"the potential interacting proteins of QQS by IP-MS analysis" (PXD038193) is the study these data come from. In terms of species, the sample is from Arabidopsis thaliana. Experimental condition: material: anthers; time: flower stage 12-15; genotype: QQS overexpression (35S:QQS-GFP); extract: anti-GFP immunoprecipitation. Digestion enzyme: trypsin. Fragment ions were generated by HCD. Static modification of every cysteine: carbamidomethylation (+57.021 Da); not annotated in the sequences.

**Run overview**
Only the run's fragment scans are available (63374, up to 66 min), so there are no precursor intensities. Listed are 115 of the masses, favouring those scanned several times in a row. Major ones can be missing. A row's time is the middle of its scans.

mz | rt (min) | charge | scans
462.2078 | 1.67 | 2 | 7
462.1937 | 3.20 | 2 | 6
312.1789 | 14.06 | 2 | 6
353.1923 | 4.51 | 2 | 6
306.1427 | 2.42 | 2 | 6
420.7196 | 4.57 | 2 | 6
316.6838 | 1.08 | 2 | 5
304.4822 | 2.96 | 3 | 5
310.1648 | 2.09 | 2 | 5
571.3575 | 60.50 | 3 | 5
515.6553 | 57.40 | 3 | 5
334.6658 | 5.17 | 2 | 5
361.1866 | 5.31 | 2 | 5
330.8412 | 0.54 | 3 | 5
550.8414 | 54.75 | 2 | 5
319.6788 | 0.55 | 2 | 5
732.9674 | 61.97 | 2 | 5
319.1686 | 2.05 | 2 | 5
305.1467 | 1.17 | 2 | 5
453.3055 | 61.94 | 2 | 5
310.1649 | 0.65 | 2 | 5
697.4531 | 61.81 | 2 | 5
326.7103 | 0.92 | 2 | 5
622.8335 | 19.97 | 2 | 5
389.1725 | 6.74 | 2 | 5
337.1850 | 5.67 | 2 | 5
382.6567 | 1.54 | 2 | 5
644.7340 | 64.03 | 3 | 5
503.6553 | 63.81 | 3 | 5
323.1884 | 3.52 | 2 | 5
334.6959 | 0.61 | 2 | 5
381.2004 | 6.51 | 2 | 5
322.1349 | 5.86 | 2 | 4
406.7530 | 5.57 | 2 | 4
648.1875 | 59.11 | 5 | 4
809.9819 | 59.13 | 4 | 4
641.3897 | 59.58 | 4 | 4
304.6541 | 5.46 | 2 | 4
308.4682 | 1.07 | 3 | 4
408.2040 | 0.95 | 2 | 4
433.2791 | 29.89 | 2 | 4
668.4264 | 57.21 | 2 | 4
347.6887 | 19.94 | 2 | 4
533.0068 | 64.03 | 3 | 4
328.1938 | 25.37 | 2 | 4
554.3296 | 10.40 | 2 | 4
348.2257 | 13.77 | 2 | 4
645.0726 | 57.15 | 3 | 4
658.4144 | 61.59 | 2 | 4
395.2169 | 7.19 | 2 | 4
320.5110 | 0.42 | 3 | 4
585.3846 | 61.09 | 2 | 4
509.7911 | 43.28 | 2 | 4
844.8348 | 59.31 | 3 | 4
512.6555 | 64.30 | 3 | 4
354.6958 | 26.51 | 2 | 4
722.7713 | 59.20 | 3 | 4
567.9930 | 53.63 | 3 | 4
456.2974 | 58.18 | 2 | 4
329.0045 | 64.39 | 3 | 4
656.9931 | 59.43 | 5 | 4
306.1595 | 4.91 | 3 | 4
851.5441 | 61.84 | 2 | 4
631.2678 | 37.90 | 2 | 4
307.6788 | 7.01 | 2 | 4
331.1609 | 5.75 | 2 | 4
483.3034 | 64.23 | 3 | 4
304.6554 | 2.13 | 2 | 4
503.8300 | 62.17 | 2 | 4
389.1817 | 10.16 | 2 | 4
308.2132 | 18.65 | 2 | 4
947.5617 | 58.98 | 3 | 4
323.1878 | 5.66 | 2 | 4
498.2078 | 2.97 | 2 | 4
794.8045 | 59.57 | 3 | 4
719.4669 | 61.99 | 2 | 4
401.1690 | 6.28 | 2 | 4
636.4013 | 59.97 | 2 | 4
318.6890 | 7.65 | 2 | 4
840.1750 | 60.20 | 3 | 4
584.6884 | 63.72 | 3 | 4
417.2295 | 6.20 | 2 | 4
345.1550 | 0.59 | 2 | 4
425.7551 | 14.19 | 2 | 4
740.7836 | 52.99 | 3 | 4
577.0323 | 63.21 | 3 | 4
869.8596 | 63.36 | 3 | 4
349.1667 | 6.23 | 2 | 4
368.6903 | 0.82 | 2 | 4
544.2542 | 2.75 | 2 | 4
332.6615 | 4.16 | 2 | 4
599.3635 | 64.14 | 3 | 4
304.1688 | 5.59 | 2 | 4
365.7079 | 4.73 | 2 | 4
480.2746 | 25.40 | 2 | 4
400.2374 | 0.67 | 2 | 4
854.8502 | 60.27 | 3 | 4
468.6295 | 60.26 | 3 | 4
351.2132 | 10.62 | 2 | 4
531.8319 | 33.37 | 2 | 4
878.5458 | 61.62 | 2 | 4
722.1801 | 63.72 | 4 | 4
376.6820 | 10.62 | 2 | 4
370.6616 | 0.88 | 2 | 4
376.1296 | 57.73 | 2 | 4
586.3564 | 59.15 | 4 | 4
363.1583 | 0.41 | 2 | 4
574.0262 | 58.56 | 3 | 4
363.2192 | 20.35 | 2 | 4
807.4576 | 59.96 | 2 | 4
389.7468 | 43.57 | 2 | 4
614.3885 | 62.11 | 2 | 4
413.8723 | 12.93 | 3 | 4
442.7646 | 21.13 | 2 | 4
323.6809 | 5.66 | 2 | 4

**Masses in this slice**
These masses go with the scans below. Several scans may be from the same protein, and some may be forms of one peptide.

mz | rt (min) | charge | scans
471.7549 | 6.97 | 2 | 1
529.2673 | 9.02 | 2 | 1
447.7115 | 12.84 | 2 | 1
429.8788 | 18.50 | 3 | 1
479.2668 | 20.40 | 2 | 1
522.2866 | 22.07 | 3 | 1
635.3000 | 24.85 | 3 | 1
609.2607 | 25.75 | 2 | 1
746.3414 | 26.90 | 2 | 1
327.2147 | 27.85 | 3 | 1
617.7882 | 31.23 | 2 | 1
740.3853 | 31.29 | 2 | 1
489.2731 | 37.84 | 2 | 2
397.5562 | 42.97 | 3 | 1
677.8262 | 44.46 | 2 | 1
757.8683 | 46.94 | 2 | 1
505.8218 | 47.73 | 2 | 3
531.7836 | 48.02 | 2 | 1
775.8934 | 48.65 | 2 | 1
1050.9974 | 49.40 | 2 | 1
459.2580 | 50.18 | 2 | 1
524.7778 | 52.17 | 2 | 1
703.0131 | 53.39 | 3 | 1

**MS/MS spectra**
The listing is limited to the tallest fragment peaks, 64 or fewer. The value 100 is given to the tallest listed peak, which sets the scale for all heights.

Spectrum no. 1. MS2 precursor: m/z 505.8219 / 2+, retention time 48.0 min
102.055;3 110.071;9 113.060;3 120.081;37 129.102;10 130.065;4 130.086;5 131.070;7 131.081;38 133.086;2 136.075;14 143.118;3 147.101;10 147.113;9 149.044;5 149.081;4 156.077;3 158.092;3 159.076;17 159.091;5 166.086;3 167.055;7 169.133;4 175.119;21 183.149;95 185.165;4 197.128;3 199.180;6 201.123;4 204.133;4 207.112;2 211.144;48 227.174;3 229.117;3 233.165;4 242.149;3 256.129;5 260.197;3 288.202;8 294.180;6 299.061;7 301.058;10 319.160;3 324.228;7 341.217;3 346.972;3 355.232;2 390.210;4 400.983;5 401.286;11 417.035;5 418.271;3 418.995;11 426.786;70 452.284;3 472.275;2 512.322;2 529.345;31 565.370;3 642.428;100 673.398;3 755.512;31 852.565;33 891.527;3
Peptide matches:
1. SAPILQLIR | near certain, 99%
From: APE1 (AXX17_At5g36010, A0A384KYJ2)
Fragment ions:
* 131.081 = a2
* 158.092 = y1-17
* 159.076 = b2
* 175.119 = y1
* 183.149 = internal PI-28
* 199.180 = internal IL-28
* 211.144 = internal PI
* 227.174 = internal IL
* 242.149 = internal LQ
* 256.129 = b3
* 288.202 = y2
* 324.228 = internal PIL
* 355.232 = internal ILQ
* 401.286 = y3
* 418.271 = y7-17^2+
* 426.786 = y7^2+
* 452.284 = internal PILQ
* 512.322 = y4-17
* 529.345 = y4
* 565.370 = internal PILQL
* 642.428 = y5
* 755.512 = y6
* 852.565 = y7

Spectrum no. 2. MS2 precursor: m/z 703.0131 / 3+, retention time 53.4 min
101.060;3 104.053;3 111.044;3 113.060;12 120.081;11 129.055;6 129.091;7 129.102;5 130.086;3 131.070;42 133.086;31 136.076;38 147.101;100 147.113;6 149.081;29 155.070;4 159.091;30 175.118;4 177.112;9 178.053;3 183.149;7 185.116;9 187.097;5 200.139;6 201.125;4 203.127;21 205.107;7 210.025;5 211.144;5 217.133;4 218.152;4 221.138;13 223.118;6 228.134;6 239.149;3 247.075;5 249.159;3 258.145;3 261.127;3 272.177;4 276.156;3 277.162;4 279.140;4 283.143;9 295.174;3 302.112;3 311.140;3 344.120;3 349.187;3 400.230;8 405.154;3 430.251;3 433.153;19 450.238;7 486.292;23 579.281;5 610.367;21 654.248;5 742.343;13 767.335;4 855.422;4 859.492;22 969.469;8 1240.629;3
Peptide matches:
1. YFDNNLVGTINLYETMAK isolated at M+1 | near certain, 99%
From: Bifunctional UDP-glucose 4-epimerase and UDP-xylose 4-epimerase 1 (UGE1, Q42605) (or a close relative)
Fragment ions:
* 104.053 = M immonium
* 120.081 = F immonium
* 129.102 = y1-18
* 130.086 = y1-17
* 136.076 = Y immonium
* 147.113 = y1
* 200.139 = y2-18
* 201.125 = y2-17
* 218.152 = y2
* 258.145 = internal VGT
* 283.143 = a2
* 311.140 = b2
* 344.120 = internal DNN
* 349.187 = y3
* 450.238 = y4
* 579.281 = y5
* 654.248 = b5
* 742.343 = y6
* 767.335 = b6
* 855.422 = y7
* 969.469 = y8
* 1240.629 = y11

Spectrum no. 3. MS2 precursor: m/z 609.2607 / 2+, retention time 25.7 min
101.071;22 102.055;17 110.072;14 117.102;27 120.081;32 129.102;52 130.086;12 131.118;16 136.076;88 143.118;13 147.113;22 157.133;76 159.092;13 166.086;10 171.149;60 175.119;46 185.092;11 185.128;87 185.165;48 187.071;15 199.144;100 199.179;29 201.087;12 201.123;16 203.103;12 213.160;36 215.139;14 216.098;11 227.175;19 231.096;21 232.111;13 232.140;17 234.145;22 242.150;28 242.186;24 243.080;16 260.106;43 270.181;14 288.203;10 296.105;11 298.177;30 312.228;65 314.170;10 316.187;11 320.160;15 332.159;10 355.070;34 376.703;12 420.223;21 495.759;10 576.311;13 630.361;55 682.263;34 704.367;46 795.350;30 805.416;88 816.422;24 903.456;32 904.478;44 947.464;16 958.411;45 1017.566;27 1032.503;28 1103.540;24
Peptide matches:
1. VCYLTMCDR | near certain, 99%
From: 25.3 kDa vesicle transport protein SEC22-1 (SEC221, Q94AU2)
Fragment ions:
* 136.076 = Y immonium
* 175.119 = y1
* 232.111 = a2
* 260.106 = b2
* 682.263 = y5
* 795.350 = y6
* 958.411 = y7

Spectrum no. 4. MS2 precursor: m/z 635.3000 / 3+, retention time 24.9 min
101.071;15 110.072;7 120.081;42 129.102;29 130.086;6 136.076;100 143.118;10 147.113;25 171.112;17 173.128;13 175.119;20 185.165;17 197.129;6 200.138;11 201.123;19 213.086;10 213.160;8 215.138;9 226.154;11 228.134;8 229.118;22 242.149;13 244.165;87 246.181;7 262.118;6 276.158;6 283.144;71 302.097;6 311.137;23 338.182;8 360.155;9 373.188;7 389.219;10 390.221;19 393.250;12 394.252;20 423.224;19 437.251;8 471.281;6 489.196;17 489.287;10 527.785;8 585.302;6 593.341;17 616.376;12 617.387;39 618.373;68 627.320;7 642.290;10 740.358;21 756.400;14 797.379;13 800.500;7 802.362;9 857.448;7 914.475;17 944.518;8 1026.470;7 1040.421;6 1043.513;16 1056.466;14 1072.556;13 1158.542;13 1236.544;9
Peptide matches:
1. YFNPVGAHESGSIGEDPK | very likely, 90%
From: Bifunctional UDP-glucose 4-epimerase and UDP-xylose 4-epimerase 1 (UGE1, Q42605)
Fragment ions:
* 110.072 = H immonium
* 120.081 = F immonium
* 129.102 = y1-18
* 130.086 = y1-17
* 136.076 = Y immonium
* 147.113 = y1
* 226.154 = y2-18
* 228.134 = internal VGA
* 244.165 = y2
* 283.144 = a2
* 302.097 = internal GED
* 311.137 = b2
* 373.188 = y7^2+
* 642.290 = y13^2+
* 740.358 = y15^2+
* 797.379 = y16^2+

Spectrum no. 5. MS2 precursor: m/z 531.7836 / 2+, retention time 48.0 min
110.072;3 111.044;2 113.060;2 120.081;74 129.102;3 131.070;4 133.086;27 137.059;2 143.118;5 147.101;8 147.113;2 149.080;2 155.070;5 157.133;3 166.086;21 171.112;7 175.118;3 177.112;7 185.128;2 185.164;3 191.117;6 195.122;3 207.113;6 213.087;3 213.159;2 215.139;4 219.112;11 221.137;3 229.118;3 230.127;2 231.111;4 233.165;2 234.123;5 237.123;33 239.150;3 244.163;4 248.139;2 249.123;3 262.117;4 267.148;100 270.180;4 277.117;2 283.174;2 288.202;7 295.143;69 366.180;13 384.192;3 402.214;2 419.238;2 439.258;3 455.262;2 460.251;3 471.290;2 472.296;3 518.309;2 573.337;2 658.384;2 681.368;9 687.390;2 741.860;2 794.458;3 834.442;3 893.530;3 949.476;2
Peptide matches:
1. LDFNLGDLR | near certain, 99%
From: Bifunctional UDP-glucose 4-epimerase and UDP-xylose 4-epimerase 1 (UGE1, Q42605)
Fragment ions:
* 120.081 = F immonium
* 175.118 = y1
* 229.118 = b2
* 288.202 = y2
* 460.251 = y4
* 573.337 = y5
* 687.390 = y6
* 834.442 = y7
* 949.476 = y8

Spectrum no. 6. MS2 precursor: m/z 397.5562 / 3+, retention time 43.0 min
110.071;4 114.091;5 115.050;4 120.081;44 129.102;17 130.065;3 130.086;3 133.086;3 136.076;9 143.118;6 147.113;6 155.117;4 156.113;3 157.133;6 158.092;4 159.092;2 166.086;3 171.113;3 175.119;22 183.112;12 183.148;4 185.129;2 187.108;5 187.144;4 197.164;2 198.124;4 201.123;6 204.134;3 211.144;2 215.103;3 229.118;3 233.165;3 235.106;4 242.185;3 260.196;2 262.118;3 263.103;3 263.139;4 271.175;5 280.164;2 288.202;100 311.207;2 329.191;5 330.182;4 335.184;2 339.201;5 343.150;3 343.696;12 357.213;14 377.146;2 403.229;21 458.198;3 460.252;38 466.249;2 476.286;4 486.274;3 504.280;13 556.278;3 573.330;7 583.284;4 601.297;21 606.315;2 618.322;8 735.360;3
Compared with scan 5, the neutral mass is about 128.09 Da heavier. The peaks in common include that scan's y1, y2, y4 and y5. Shifted by that mass: that scan's b2 to 357.213 (b3 here).
Peptide matches:
1. KLDFNLGDLR | near certain, 99%
From: Bifunctional UDP-glucose 4-epimerase and UDP-xylose 4-epimerase 1 (UGE1, Q42605)
Fragment ions:
* 120.081 = F immonium
* 143.118 = internal LG-28
* 158.092 = y1-17
* 171.113 = internal LG
* 175.119 = y1
* 201.123 = internal LD-28
* 229.118 = internal LD
* 235.106 = internal DF-28
* 242.185 = b2
* 262.118 = internal FN
* 263.103 = internal DF
* 271.175 = y2-17
* 288.202 = y2
* 335.184 = y6-18^2+
* 339.201 = b3-18
* 357.213 = b3
* 377.146 = internal DFN
* 403.229 = y3
* 460.252 = y4
* 476.286 = a4
* 486.274 = b4-18
* 504.280 = b4
* 573.330 = y5
* 601.297 = b5-17
* 618.322 = b5

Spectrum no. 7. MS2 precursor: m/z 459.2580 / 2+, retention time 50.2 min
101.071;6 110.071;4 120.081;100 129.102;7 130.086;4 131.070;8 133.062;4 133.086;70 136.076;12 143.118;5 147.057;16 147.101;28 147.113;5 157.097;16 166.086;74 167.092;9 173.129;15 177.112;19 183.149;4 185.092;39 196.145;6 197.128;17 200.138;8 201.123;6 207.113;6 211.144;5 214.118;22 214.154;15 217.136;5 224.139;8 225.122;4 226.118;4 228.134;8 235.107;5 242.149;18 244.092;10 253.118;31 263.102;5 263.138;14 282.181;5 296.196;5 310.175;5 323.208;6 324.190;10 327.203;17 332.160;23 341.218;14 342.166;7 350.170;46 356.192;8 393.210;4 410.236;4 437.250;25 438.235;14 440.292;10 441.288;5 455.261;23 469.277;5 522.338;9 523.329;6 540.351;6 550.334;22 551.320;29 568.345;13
Peptide matches:
1. QLVNIPSF | near certain, 99%
From: Small ribosomal subunit protein uS4z (RPS9B, Q9LXG1) (or a close relative)
Fragment ions:
* 101.071 = a1
* 120.081 = F immonium
* 157.097 = internal PS-28
* 166.086 = y1
* 167.092 = y1 iso1
* 183.149 = internal IP-28
* 185.092 = internal PS
* 200.138 = internal NI-28
* 211.144 = internal IP
* 214.118 = internal VN
* 214.154 = a2
* 224.139 = b2-18
* 225.122 = b2-17
* 228.134 = internal NI
* 235.107 = y2-18
* 242.149 = b2
* 253.118 = y2
* 323.208 = b3-18
* 324.190 = b3-17
* 327.203 = internal LVN
* 332.160 = y3-18
* 341.218 = b3
* 350.170 = y3
* 437.250 = b4-18
* 438.235 = b4-17
* 455.261 = b4
* 540.351 = a5
* 550.334 = b5-18
* 551.320 = b5-17
* 568.345 = b5

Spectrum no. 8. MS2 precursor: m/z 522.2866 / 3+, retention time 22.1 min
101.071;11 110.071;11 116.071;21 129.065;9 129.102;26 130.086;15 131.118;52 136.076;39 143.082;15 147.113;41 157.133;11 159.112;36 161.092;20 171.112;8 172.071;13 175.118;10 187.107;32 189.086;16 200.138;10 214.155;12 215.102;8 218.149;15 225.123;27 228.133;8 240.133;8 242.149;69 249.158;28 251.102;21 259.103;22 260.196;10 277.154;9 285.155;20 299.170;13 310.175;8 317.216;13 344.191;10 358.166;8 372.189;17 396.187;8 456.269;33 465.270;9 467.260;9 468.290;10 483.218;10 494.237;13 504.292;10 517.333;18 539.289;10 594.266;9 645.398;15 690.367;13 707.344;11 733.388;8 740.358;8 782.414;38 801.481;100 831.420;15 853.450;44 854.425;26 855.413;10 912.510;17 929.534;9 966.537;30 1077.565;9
Peptide matches:
1. VSGNLQLAGEQHALK | near certain, 99%
From: Nuclear transport factor 2A (NTF2A, Q9FZK4)
Fragment ions:
* 101.071 = Q immonium
* 110.071 = H immonium
* 129.102 = y1-18
* 130.086 = y1-17
* 147.113 = y1
* 159.112 = a2
* 187.107 = b2
* 242.149 = internal LAG
* 259.103 = internal SGN
* 260.196 = y2
* 285.155 = internal GNL
* 358.166 = b4
* 372.189 = internal SGNL
* 468.290 = y4
* 539.289 = y10-17^2+
* 733.388 = y14^2+
* 782.414 = y7
* 853.450 = y8
* 966.537 = y9
* 1077.565 = y10-17

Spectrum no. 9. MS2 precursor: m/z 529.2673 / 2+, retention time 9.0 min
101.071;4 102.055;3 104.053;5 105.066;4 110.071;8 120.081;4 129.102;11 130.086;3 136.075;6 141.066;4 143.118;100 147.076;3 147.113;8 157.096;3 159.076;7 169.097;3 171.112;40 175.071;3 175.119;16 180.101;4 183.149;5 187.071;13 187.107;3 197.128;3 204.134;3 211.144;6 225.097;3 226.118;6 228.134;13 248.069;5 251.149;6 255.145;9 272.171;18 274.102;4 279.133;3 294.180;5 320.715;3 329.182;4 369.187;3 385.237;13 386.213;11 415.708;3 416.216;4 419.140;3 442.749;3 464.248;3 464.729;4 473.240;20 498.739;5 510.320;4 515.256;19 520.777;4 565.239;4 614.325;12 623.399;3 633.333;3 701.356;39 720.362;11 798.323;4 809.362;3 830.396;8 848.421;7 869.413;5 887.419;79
Peptide matches:
1. AVGESVENPR | near certain, 99%
From: Bifunctional UDP-glucose 4-epimerase and UDP-xylose 4-epimerase 1 (UGE1, Q42605)
Fragment ions:
* 102.055 = E immonium
* 129.102 = internal VG-28
* 143.118 = a2
* 157.096 = internal VG
* 159.076 = internal GE-28
* 169.097 = internal SV-18
* 171.112 = b2
* 175.119 = y1
* 187.071 = internal GE
* 187.107 = internal SV
* 228.134 = b3
* 255.145 = y2-17
* 272.171 = y2
* 274.102 = internal GES
* 369.187 = y3-17
* 386.213 = y3
* 515.256 = y4
* 614.325 = y5
* 701.356 = y6
* 830.396 = y7
* 869.413 = y8-18
* 887.419 = y8

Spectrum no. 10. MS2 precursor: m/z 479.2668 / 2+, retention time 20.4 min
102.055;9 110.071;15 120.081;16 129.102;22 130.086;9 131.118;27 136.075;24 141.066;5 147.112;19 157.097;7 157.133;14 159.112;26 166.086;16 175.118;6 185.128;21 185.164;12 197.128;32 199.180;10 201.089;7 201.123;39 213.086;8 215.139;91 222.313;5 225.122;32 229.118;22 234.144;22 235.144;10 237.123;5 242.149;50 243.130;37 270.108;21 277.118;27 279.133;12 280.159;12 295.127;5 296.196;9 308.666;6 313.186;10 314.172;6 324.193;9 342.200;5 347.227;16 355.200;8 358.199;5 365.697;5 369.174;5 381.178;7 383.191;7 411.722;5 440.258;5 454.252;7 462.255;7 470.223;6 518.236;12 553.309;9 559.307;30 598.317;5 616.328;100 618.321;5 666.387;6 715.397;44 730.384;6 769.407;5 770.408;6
Peptide matches:
1. ELVGPDLSK | near certain, 99%
From: Bifunctional UDP-glucose 4-epimerase and UDP-xylose 4-epimerase 1 (UGE1, Q42605)
Fragment ions:
* 102.055 = a1
* 129.102 = y1-18
* 130.086 = y1-17
* 147.112 = y1
* 157.097 = internal VG
* 201.123 = internal LS
* 213.086 = internal PD
* 215.139 = a2
* 225.122 = b2-18
* 229.118 = internal DL
* 234.144 = y2
* 243.130 = b2
* 270.108 = internal GPD
* 280.159 = y5^2+
* 308.666 = y6^2+
* 324.193 = b3-18
* 342.200 = b3
* 347.227 = y3
* 358.199 = y7^2+
* 369.174 = internal VGPD
* 383.191 = internal GPDL
* 462.255 = y4
* 559.307 = y5
* 598.317 = y6-18
* 616.328 = y6
* 715.397 = y7

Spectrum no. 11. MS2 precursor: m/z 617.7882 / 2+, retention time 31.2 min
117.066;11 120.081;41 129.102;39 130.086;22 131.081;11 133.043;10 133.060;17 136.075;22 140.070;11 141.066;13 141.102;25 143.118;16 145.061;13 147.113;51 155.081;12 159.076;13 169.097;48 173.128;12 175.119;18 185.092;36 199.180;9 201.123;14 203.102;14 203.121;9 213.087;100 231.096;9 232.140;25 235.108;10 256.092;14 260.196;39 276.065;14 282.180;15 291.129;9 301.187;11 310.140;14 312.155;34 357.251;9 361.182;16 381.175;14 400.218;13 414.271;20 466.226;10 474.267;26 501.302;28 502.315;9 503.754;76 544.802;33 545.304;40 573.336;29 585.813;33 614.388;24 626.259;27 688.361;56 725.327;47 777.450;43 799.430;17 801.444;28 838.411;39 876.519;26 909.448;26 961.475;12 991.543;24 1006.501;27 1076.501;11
Peptide matches:
1. GTDCLDVLEGR | near certain, 99%
From: Phragmoplastin DRP1C (DRP1C, Q8LF21)
Fragment ions:
* 131.081 = a2
* 133.043 = C(cam) immonium
* 141.066 = b2-18
* 159.076 = b2
* 175.119 = y1
* 232.140 = y2
* 256.092 = b3-18
* 361.182 = y3
* 474.267 = y4
* 573.336 = y5
* 688.361 = y6
* 801.444 = y7
* 961.475 = y8
* 1076.501 = y9
Apparently also in the isolation window: GSPDVYLSGPIK (2+, m/z 616.83): b2 145.061, y1 147.113, y2 260.196, y3 357.251, y4 414.271, y5 501.302, y6 614.388, y7 777.450, y8 876.519, y9 991.543

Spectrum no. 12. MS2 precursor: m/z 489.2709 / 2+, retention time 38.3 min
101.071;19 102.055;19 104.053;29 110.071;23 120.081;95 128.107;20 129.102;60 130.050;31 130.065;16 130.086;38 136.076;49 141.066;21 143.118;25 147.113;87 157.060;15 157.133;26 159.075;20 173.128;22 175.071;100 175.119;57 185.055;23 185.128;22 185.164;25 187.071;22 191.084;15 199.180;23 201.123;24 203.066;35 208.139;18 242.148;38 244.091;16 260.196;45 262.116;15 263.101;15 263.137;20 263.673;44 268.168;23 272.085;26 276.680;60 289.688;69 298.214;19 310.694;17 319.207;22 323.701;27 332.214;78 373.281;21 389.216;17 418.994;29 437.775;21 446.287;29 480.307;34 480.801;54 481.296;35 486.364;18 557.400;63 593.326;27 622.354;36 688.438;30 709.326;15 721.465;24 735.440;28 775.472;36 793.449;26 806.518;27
Peptide matches:
1. DSSMALLLK | near certain, 99%
From: AT5g35440/MOK9_2 (NOT10, Q93ZI7)
Fragment ions:
* 104.053 = M immonium
* 129.102 = y1-18
* 130.086 = y1-17
* 147.113 = y1
* 175.071 = a2
* 185.055 = b2-18
* 203.066 = b2
* 260.196 = y2
* 272.085 = b3-18
* 298.214 = internal ALL
* 373.281 = y3
* 486.364 = y4
* 557.400 = y5
* 688.438 = y6
* 775.472 = y7

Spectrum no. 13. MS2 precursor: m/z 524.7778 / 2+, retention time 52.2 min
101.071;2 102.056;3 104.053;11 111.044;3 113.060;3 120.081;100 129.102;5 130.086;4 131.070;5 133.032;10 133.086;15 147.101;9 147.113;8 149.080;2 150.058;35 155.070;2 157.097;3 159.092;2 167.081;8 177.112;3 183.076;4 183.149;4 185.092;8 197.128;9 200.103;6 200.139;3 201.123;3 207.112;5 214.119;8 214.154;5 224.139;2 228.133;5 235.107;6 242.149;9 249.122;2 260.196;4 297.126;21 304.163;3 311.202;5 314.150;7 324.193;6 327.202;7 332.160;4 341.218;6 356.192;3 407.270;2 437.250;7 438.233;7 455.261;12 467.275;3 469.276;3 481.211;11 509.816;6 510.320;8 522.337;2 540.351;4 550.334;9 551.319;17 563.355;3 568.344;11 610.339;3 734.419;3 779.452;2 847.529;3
Relative to scan 7, the neutral mass is about 131.04 Da heavier. Shared peaks include that scan's b2, b3, b4 and b5. Shifted by that mass: that scan's y1 to 297.126 (y2 here), y3 to 481.211 (y4 here).
Peptide matches:
1. QLVNIPSFM | near certain, 99%
From: Small ribosomal subunit protein uS4z (RPS9B, Q9LXG1) (or a close relative)
Fragment ions:
* 101.071 = a1
* 104.053 = M immonium
* 120.081 = F immonium
* 150.058 = y1
* 157.097 = internal PS-28
* 167.081 = internal PS-18
* 185.092 = internal PS
* 200.139 = internal NI-28
* 207.112 = internal SF-28
* 214.119 = internal VN
* 214.154 = a2
* 224.139 = b2-18
* 228.133 = internal NI
* 235.107 = internal SF
* 242.149 = b2
* 297.126 = y2
* 314.150 = internal PSF-18
* 324.193 = b3-17
* 327.202 = internal LVN
* 332.160 = internal PSF
* 341.218 = b3
* 437.250 = b4-18
* 438.233 = b4-17
* 455.261 = b4
* 481.211 = y4
* 540.351 = a5
* 550.334 = b5-18
* 551.319 = b5-17
* 568.344 = b5
* 734.419 = b7-18

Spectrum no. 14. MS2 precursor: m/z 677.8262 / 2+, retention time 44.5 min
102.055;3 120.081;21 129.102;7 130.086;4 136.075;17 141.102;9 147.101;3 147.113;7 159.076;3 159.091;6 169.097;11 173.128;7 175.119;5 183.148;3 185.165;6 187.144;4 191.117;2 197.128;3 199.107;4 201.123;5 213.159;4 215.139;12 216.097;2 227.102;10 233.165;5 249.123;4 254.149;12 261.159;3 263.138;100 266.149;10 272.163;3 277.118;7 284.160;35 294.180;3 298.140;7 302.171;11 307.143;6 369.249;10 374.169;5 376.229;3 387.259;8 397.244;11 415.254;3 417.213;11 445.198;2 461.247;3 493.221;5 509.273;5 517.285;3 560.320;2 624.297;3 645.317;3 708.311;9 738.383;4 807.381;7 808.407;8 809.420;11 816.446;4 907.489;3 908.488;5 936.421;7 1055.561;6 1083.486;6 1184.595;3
Peptide matches:
1. ASLFEVSQWCK | near certain, 99%
From: ATP synthase protein YMF19 (YMF19, P93303)
Fragment ions:
* 102.055 = E immonium
* 120.081 = F immonium
* 129.102 = y1-18
* 130.086 = y1-17
* 147.113 = y1
* 159.076 = b2
* 159.091 = W immonium
* 254.149 = b3-18
* 272.163 = b3
* 307.143 = y2
* 493.221 = y3
* 708.311 = y5
* 807.381 = y6
* 936.421 = y7
* 1083.486 = y8

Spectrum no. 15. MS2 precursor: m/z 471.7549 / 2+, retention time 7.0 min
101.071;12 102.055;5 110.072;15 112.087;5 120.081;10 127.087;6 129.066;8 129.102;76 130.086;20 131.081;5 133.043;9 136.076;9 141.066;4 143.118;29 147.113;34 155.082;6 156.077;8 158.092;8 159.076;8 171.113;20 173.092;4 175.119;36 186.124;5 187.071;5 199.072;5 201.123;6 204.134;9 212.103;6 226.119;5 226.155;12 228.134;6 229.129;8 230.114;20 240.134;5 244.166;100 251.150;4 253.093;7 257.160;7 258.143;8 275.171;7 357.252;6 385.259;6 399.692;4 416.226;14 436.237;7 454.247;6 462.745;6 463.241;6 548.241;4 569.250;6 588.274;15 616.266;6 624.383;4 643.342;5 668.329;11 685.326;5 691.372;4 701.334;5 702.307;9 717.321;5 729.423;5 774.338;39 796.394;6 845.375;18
Peptide matches:
1. GPIRDEAGK | likely, 70%
From: Probable xyloglucan 6-xylosyltransferase 5 (XXT5, Q9CA75), if the peptide is right
Fragment ions:
* 102.055 = E immonium
* 112.087 = R-17 immonium
* 127.087 = a2
* 129.102 = y1-18
* 130.086 = y1-17
* 147.113 = y1
* 155.082 = b2
* 186.124 = y2-18
* 204.134 = y2
* 257.160 = y3-18
* 258.143 = y3-17
* 275.171 = y3
* 462.745 = precursor-18^2+
* 463.241 = precursor-17^2+
* 796.394 = b8

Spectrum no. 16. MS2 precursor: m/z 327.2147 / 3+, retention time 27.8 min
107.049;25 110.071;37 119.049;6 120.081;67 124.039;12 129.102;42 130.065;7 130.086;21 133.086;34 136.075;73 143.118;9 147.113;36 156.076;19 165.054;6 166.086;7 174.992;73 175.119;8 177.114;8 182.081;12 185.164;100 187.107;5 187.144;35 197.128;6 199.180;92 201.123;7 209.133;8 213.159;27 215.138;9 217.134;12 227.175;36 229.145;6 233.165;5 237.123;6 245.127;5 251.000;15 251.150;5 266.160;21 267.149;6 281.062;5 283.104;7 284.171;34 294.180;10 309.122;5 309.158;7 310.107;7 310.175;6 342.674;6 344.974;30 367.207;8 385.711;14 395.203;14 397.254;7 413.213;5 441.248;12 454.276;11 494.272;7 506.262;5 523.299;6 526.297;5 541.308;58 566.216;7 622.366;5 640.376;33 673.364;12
Peptide matches:
1. LLLVSGIHK | near certain, 99%
From: AT5g35440/MOK9_2 (NOT10, Q93ZI7)
Fragment ions:
* 110.071 = H immonium
* 129.102 = y1-18
* 130.086 = y1-17
* 147.113 = y1
* 199.180 = a2
* 227.175 = b2
* 266.160 = y2-18
* 284.171 = y2
* 395.203 = internal SGIH
* 397.254 = y3
* 454.276 = y4
* 523.299 = y5-18
* 541.308 = y5
* 622.366 = y6-18
* 640.376 = y6

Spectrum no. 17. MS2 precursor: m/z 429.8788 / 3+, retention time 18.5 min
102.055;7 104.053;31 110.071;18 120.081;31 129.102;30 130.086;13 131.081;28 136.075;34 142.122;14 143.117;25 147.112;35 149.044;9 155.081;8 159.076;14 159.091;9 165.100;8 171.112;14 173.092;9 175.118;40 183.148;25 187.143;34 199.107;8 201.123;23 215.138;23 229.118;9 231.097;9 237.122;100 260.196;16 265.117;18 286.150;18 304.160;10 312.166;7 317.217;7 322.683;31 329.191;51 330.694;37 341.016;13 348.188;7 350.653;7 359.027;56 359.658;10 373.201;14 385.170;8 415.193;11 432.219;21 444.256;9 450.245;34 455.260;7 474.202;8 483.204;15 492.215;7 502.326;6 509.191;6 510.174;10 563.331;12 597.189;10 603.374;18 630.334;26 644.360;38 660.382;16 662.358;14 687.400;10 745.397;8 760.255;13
Peptide matches:
1. QCTHVSFVPGR | likely, 80%
From: AT5g35440/MOK9_2 (NOT10, Q93ZI7), if the peptide is right
Fragment ions:
* 110.071 = H immonium
* 120.081 = F immonium
* 165.100 = y3^2+
* 175.118 = y1
* 312.166 = y3-17
* 322.683 = y6-18^2+
* 329.191 = y3
* 509.191 = b4-18
* 510.174 = b4-17
* 644.360 = y6-18
* 662.358 = y6

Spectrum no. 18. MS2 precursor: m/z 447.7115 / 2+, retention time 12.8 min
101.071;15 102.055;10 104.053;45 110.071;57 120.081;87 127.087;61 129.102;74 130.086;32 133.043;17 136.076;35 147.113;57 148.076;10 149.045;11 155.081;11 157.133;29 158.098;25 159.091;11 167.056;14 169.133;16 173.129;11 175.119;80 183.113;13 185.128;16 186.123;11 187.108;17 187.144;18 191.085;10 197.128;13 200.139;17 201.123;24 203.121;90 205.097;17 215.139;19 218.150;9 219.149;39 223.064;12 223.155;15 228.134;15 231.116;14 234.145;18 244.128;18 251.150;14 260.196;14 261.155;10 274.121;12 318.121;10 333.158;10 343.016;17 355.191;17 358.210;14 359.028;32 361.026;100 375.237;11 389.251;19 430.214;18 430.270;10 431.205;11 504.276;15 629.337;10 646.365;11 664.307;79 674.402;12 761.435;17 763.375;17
Peptide matches:
1. MVCDTLR | near certain, 98%
From: Phragmoplastin DRP1C (DRP1C, Q8LF21)
Fragment ions:
* 104.053 = M immonium
* 133.043 = C(cam) immonium
* 175.119 = y1
* 203.121 = a2
* 231.116 = b2
* 244.128 = y4-17^2+
* 389.251 = y3
* 504.276 = y4
* 664.307 = y5
* 763.375 = y6

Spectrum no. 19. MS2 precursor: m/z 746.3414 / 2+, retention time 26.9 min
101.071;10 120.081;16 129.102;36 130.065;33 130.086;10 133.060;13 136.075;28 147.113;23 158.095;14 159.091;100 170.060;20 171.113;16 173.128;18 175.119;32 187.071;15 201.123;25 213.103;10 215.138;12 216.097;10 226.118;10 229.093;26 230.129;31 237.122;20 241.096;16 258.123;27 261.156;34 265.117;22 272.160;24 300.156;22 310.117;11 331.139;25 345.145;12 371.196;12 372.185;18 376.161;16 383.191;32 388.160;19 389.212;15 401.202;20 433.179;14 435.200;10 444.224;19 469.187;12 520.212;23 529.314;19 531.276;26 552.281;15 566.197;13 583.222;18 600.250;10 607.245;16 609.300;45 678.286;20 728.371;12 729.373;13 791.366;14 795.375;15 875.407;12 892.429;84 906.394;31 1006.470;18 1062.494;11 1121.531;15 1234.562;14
Peptide matches:
1. WANNNPWGYQNK | near certain, 99%
From: Bifunctional UDP-glucose 4-epimerase and UDP-xylose 4-epimerase 1 (UGE1, Q42605)
Fragment ions:
* 101.071 = Q immonium
* 129.102 = y1-18
* 130.086 = y1-17
* 136.075 = Y immonium
* 147.113 = y1
* 159.091 = W immonium
* 230.129 = a2
* 258.123 = b2
* 261.156 = y2
* 372.185 = y3-17
* 389.212 = y3
* 469.187 = b4-17
* 552.281 = y4
* 583.222 = b5-17
* 600.250 = b5
* 609.300 = y5
* 795.375 = y6
* 875.407 = y7-17
* 892.429 = y7
* 1006.470 = y8
* 1234.562 = y10

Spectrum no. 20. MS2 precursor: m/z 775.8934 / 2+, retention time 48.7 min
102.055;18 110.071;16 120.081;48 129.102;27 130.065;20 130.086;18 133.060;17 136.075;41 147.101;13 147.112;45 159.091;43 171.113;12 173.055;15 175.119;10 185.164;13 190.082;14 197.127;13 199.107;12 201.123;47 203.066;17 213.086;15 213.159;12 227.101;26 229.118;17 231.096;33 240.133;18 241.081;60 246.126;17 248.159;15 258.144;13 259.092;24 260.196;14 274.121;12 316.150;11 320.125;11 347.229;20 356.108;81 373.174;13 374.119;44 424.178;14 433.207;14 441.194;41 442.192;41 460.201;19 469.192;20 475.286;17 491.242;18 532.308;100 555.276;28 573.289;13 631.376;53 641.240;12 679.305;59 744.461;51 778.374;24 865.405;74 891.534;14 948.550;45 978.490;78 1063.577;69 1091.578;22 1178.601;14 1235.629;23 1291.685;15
Peptide matches:
1. SDLGSILSVGMNETK | near certain, 99%
From: AT5g35440/MOK9_2 (NOT10, Q93ZI7)
Fragment ions:
* 102.055 = E immonium
* 129.102 = y1-18
* 130.086 = y1-17
* 147.112 = y1
* 203.066 = b2
* 240.133 = internal LGS-18
* 248.159 = y2
* 258.144 = internal LGS
* 316.150 = b3
* 373.174 = b4
* 433.207 = y8^2+
* 442.192 = b5-18
* 460.201 = b5
* 491.242 = y4
* 555.276 = b6-18
* 573.289 = b6
* 679.305 = y6
* 778.374 = y7
* 865.405 = y8
* 978.490 = y9
* 1091.578 = y10
* 1178.601 = y11
* 1235.629 = y12
Apparently also in the isolation window: EEDIDGFLVGGASLK (2+, m/z 775.39): b2 259.092, y2 260.196, y3 347.229, b3 374.119, y5 475.286, y6 532.308, y7 631.376, y8 744.461, y10 948.550, y11 1063.577, y13 1291.685

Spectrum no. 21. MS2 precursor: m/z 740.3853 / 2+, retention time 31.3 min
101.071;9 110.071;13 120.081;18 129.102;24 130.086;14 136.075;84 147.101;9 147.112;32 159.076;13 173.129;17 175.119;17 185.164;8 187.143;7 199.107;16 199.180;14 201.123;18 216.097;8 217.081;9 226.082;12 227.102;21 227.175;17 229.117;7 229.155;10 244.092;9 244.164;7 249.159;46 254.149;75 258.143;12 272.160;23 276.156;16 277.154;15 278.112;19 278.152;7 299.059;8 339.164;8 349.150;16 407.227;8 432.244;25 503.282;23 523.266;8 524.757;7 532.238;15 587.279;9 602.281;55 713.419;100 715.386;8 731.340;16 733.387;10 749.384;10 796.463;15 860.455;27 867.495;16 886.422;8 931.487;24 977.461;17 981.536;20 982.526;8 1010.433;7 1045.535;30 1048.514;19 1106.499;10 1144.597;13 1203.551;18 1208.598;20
Peptide matches:
1. ASIYNAM(+15.99)PLAGVEK | very likely, 90%
From: Phosphoserine aminotransferase 1, chloroplastic (PSAT1, Q96255) (or a close relative)
Fragment ions:
* 129.102 = y1-18
* 130.086 = y1-17
* 136.075 = Y immonium
* 147.112 = y1
* 159.076 = b2
* 173.129 = internal SI-28
* 201.123 = internal SI
* 229.117 = internal VE
* 244.164 = a3
* 249.159 = internal IY-28
* 254.149 = b3-18
* 258.143 = y2-18
* 272.160 = b3
* 276.156 = y2
* 277.154 = internal IY
* 278.112 = internal YN
* 349.150 = internal YNA
* 432.244 = y4
* 503.282 = y5
* 523.266 = y10^2+
* 532.238 = b5-17
* 713.419 = y7
* 860.455 = y8
* 867.495 = y9-64
* 931.487 = y9
* 981.536 = y10-64
* 1045.535 = y10
* 1048.514 = b10
* 1144.597 = y11-64
* 1208.598 = y11

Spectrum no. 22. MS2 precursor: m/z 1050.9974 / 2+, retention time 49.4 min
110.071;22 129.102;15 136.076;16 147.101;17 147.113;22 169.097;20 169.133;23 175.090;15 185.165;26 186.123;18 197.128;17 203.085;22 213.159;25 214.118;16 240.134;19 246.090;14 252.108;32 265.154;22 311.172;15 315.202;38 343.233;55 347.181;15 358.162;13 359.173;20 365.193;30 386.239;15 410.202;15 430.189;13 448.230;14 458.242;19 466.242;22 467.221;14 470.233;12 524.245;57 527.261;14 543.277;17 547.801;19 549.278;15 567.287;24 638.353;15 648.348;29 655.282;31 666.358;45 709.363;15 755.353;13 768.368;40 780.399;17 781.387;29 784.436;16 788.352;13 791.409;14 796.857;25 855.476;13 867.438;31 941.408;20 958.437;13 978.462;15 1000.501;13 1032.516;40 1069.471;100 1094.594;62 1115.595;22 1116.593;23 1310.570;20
Peptide matches:
1. HNITTVDCQPSGPAGGMLVF | near certain, 99%
From: Nuclear transport factor 2A (NTF2A, Q9FZK4)
Fragment ions:
* 110.071 = H immonium
* 246.090 = internal GGM
* 252.108 = b2
* 265.154 = y2
* 347.181 = b3-18
* 359.173 = internal GGML
* 365.193 = b3
* 410.202 = internal PSGPA
* 448.230 = b4-18
* 466.242 = b4
* 467.221 = internal PSGPAG
* 527.261 = internal PAGGML
* 549.278 = b5-18
* 567.287 = b5
* 648.348 = b6-18
* 666.358 = b6
* 781.387 = b7
* 788.352 = b16-17^2+
* 791.409 = y8
* 796.857 = b16^2+
* 941.408 = b8
* 1032.516 = y11
* 1069.471 = b9
* 1310.570 = b12

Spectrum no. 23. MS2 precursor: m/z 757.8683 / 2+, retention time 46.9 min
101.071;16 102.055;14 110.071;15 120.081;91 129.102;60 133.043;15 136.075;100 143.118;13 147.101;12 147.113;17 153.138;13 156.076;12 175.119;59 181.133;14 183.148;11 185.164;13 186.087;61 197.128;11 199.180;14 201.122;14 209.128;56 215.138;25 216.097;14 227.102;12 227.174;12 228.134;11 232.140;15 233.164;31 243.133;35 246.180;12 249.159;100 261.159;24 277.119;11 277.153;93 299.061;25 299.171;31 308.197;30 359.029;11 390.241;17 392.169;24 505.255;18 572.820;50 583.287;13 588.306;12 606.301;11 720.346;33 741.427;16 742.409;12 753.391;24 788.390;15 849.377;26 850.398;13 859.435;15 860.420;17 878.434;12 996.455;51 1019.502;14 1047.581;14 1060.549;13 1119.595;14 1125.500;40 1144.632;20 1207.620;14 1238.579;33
Peptide matches:
1. YLLEFENTICGR | near certain, 99%
From: AmmeMemoRadiSam system protein B (At2g25280, Q9SIR5)
Fragment ions:
* 102.055 = E immonium
* 120.081 = F immonium
* 133.043 = C(cam) immonium
* 136.075 = Y immonium
* 175.119 = y1
* 197.128 = internal TI-18
* 199.180 = internal LL-28
* 215.138 = internal TI
* 216.097 = internal NT
* 227.174 = internal LL
* 232.140 = y2
* 243.133 = internal LE
* 249.159 = a2
* 277.119 = internal EF
* 277.153 = b2
* 390.241 = b3
* 392.169 = y3
* 505.255 = y4
* 606.301 = y5
* 720.346 = y6
* 849.377 = y7
* 996.455 = y8
* 1125.500 = y9
* 1238.579 = y10

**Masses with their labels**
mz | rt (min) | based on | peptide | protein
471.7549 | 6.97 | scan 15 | GPIRDEAGK (uncertain) | XXT5, if the peptide is right
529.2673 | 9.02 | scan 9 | AVGESVENPR | UGE1
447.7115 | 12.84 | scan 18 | MVCDTLR | DRP1C
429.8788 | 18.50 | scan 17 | QCTHVSFVPGR (uncertain) | NOT10, if the peptide is right
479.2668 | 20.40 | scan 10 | ELVGPDLSK | UGE1
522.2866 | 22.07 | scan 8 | VSGNLQLAGEQHALK | NTF2A
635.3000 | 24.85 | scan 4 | YFNPVGAHESGSIGEDPK | UGE1
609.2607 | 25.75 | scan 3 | VCYLTMCDR | SEC221
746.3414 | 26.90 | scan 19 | WANNNPWGYQNK | UGE1
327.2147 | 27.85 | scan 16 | LLLVSGIHK | NOT10
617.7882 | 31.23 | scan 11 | GTDCLDVLEGR | DRP1C
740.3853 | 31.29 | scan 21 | ASIYNAM(+15.99)PLAGVEK | PSAT1 (or a close relative)
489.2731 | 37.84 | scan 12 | DSSMALLLK | NOT10
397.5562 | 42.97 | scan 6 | KLDFNLGDLR | UGE1
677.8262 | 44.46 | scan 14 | ASLFEVSQWCK | YMF19
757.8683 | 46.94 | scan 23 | YLLEFENTICGR | AmmeMemoRadiSam system protein B (Q9SIR5)
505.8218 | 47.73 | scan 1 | SAPILQLIR | APE1 (A0A384KYJ2)
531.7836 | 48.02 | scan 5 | LDFNLGDLR | UGE1
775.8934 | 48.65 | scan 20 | SDLGSILSVGMNETK | NOT10
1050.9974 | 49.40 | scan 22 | HNITTVDCQPSGPAGGMLVF | NTF2A
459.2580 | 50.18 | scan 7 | QLVNIPSF | RPS9B (or a close relative)
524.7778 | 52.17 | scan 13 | QLVNIPSFM | RPS9B (or a close relative)
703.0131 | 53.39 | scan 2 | YFDNNLVGTINLYETMAK isolated at M+1 | UGE1 (or a close relative)

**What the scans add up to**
- Scans 2, 4, 5, 6, 9, 10 and 19: 7 peptides of Bifunctional UDP-glucose 4-epimerase and UDP-xylose 4-epimerase 1 (UGE1, Q42605). These scans cover residues 52-70, 95-104, 106-123, 186-203 and 339-350 of its 351 residues. 1 of the peptides could also come from a close relative.
- Scans 7 and 13: 2 peptides of Small ribosomal subunit protein uS4z (RPS9B, Q9LXG1). These scans cover residues 141-149 of its 198 residues. Each could also come from a close relative.
- Scans 8 and 22: 2 peptides of Nuclear transport factor 2A (NTF2A, Q9FZK4). These scans cover residues 62-96 of its 122 residues.
- Scans 11 and 18: 2 peptides of Phragmoplastin DRP1C (DRP1C, Q8LF21). These scans cover residues 220-230 and 536-542 of its 614 residues.
- Scans 12, 16 and 20: 3 peptides of AT5g35440/MOK9_2 (NOT10, Q93ZI7). These scans cover residues 323-331, 347-355 and 534-548 of its 786 residues. Scan 17 may belong here too.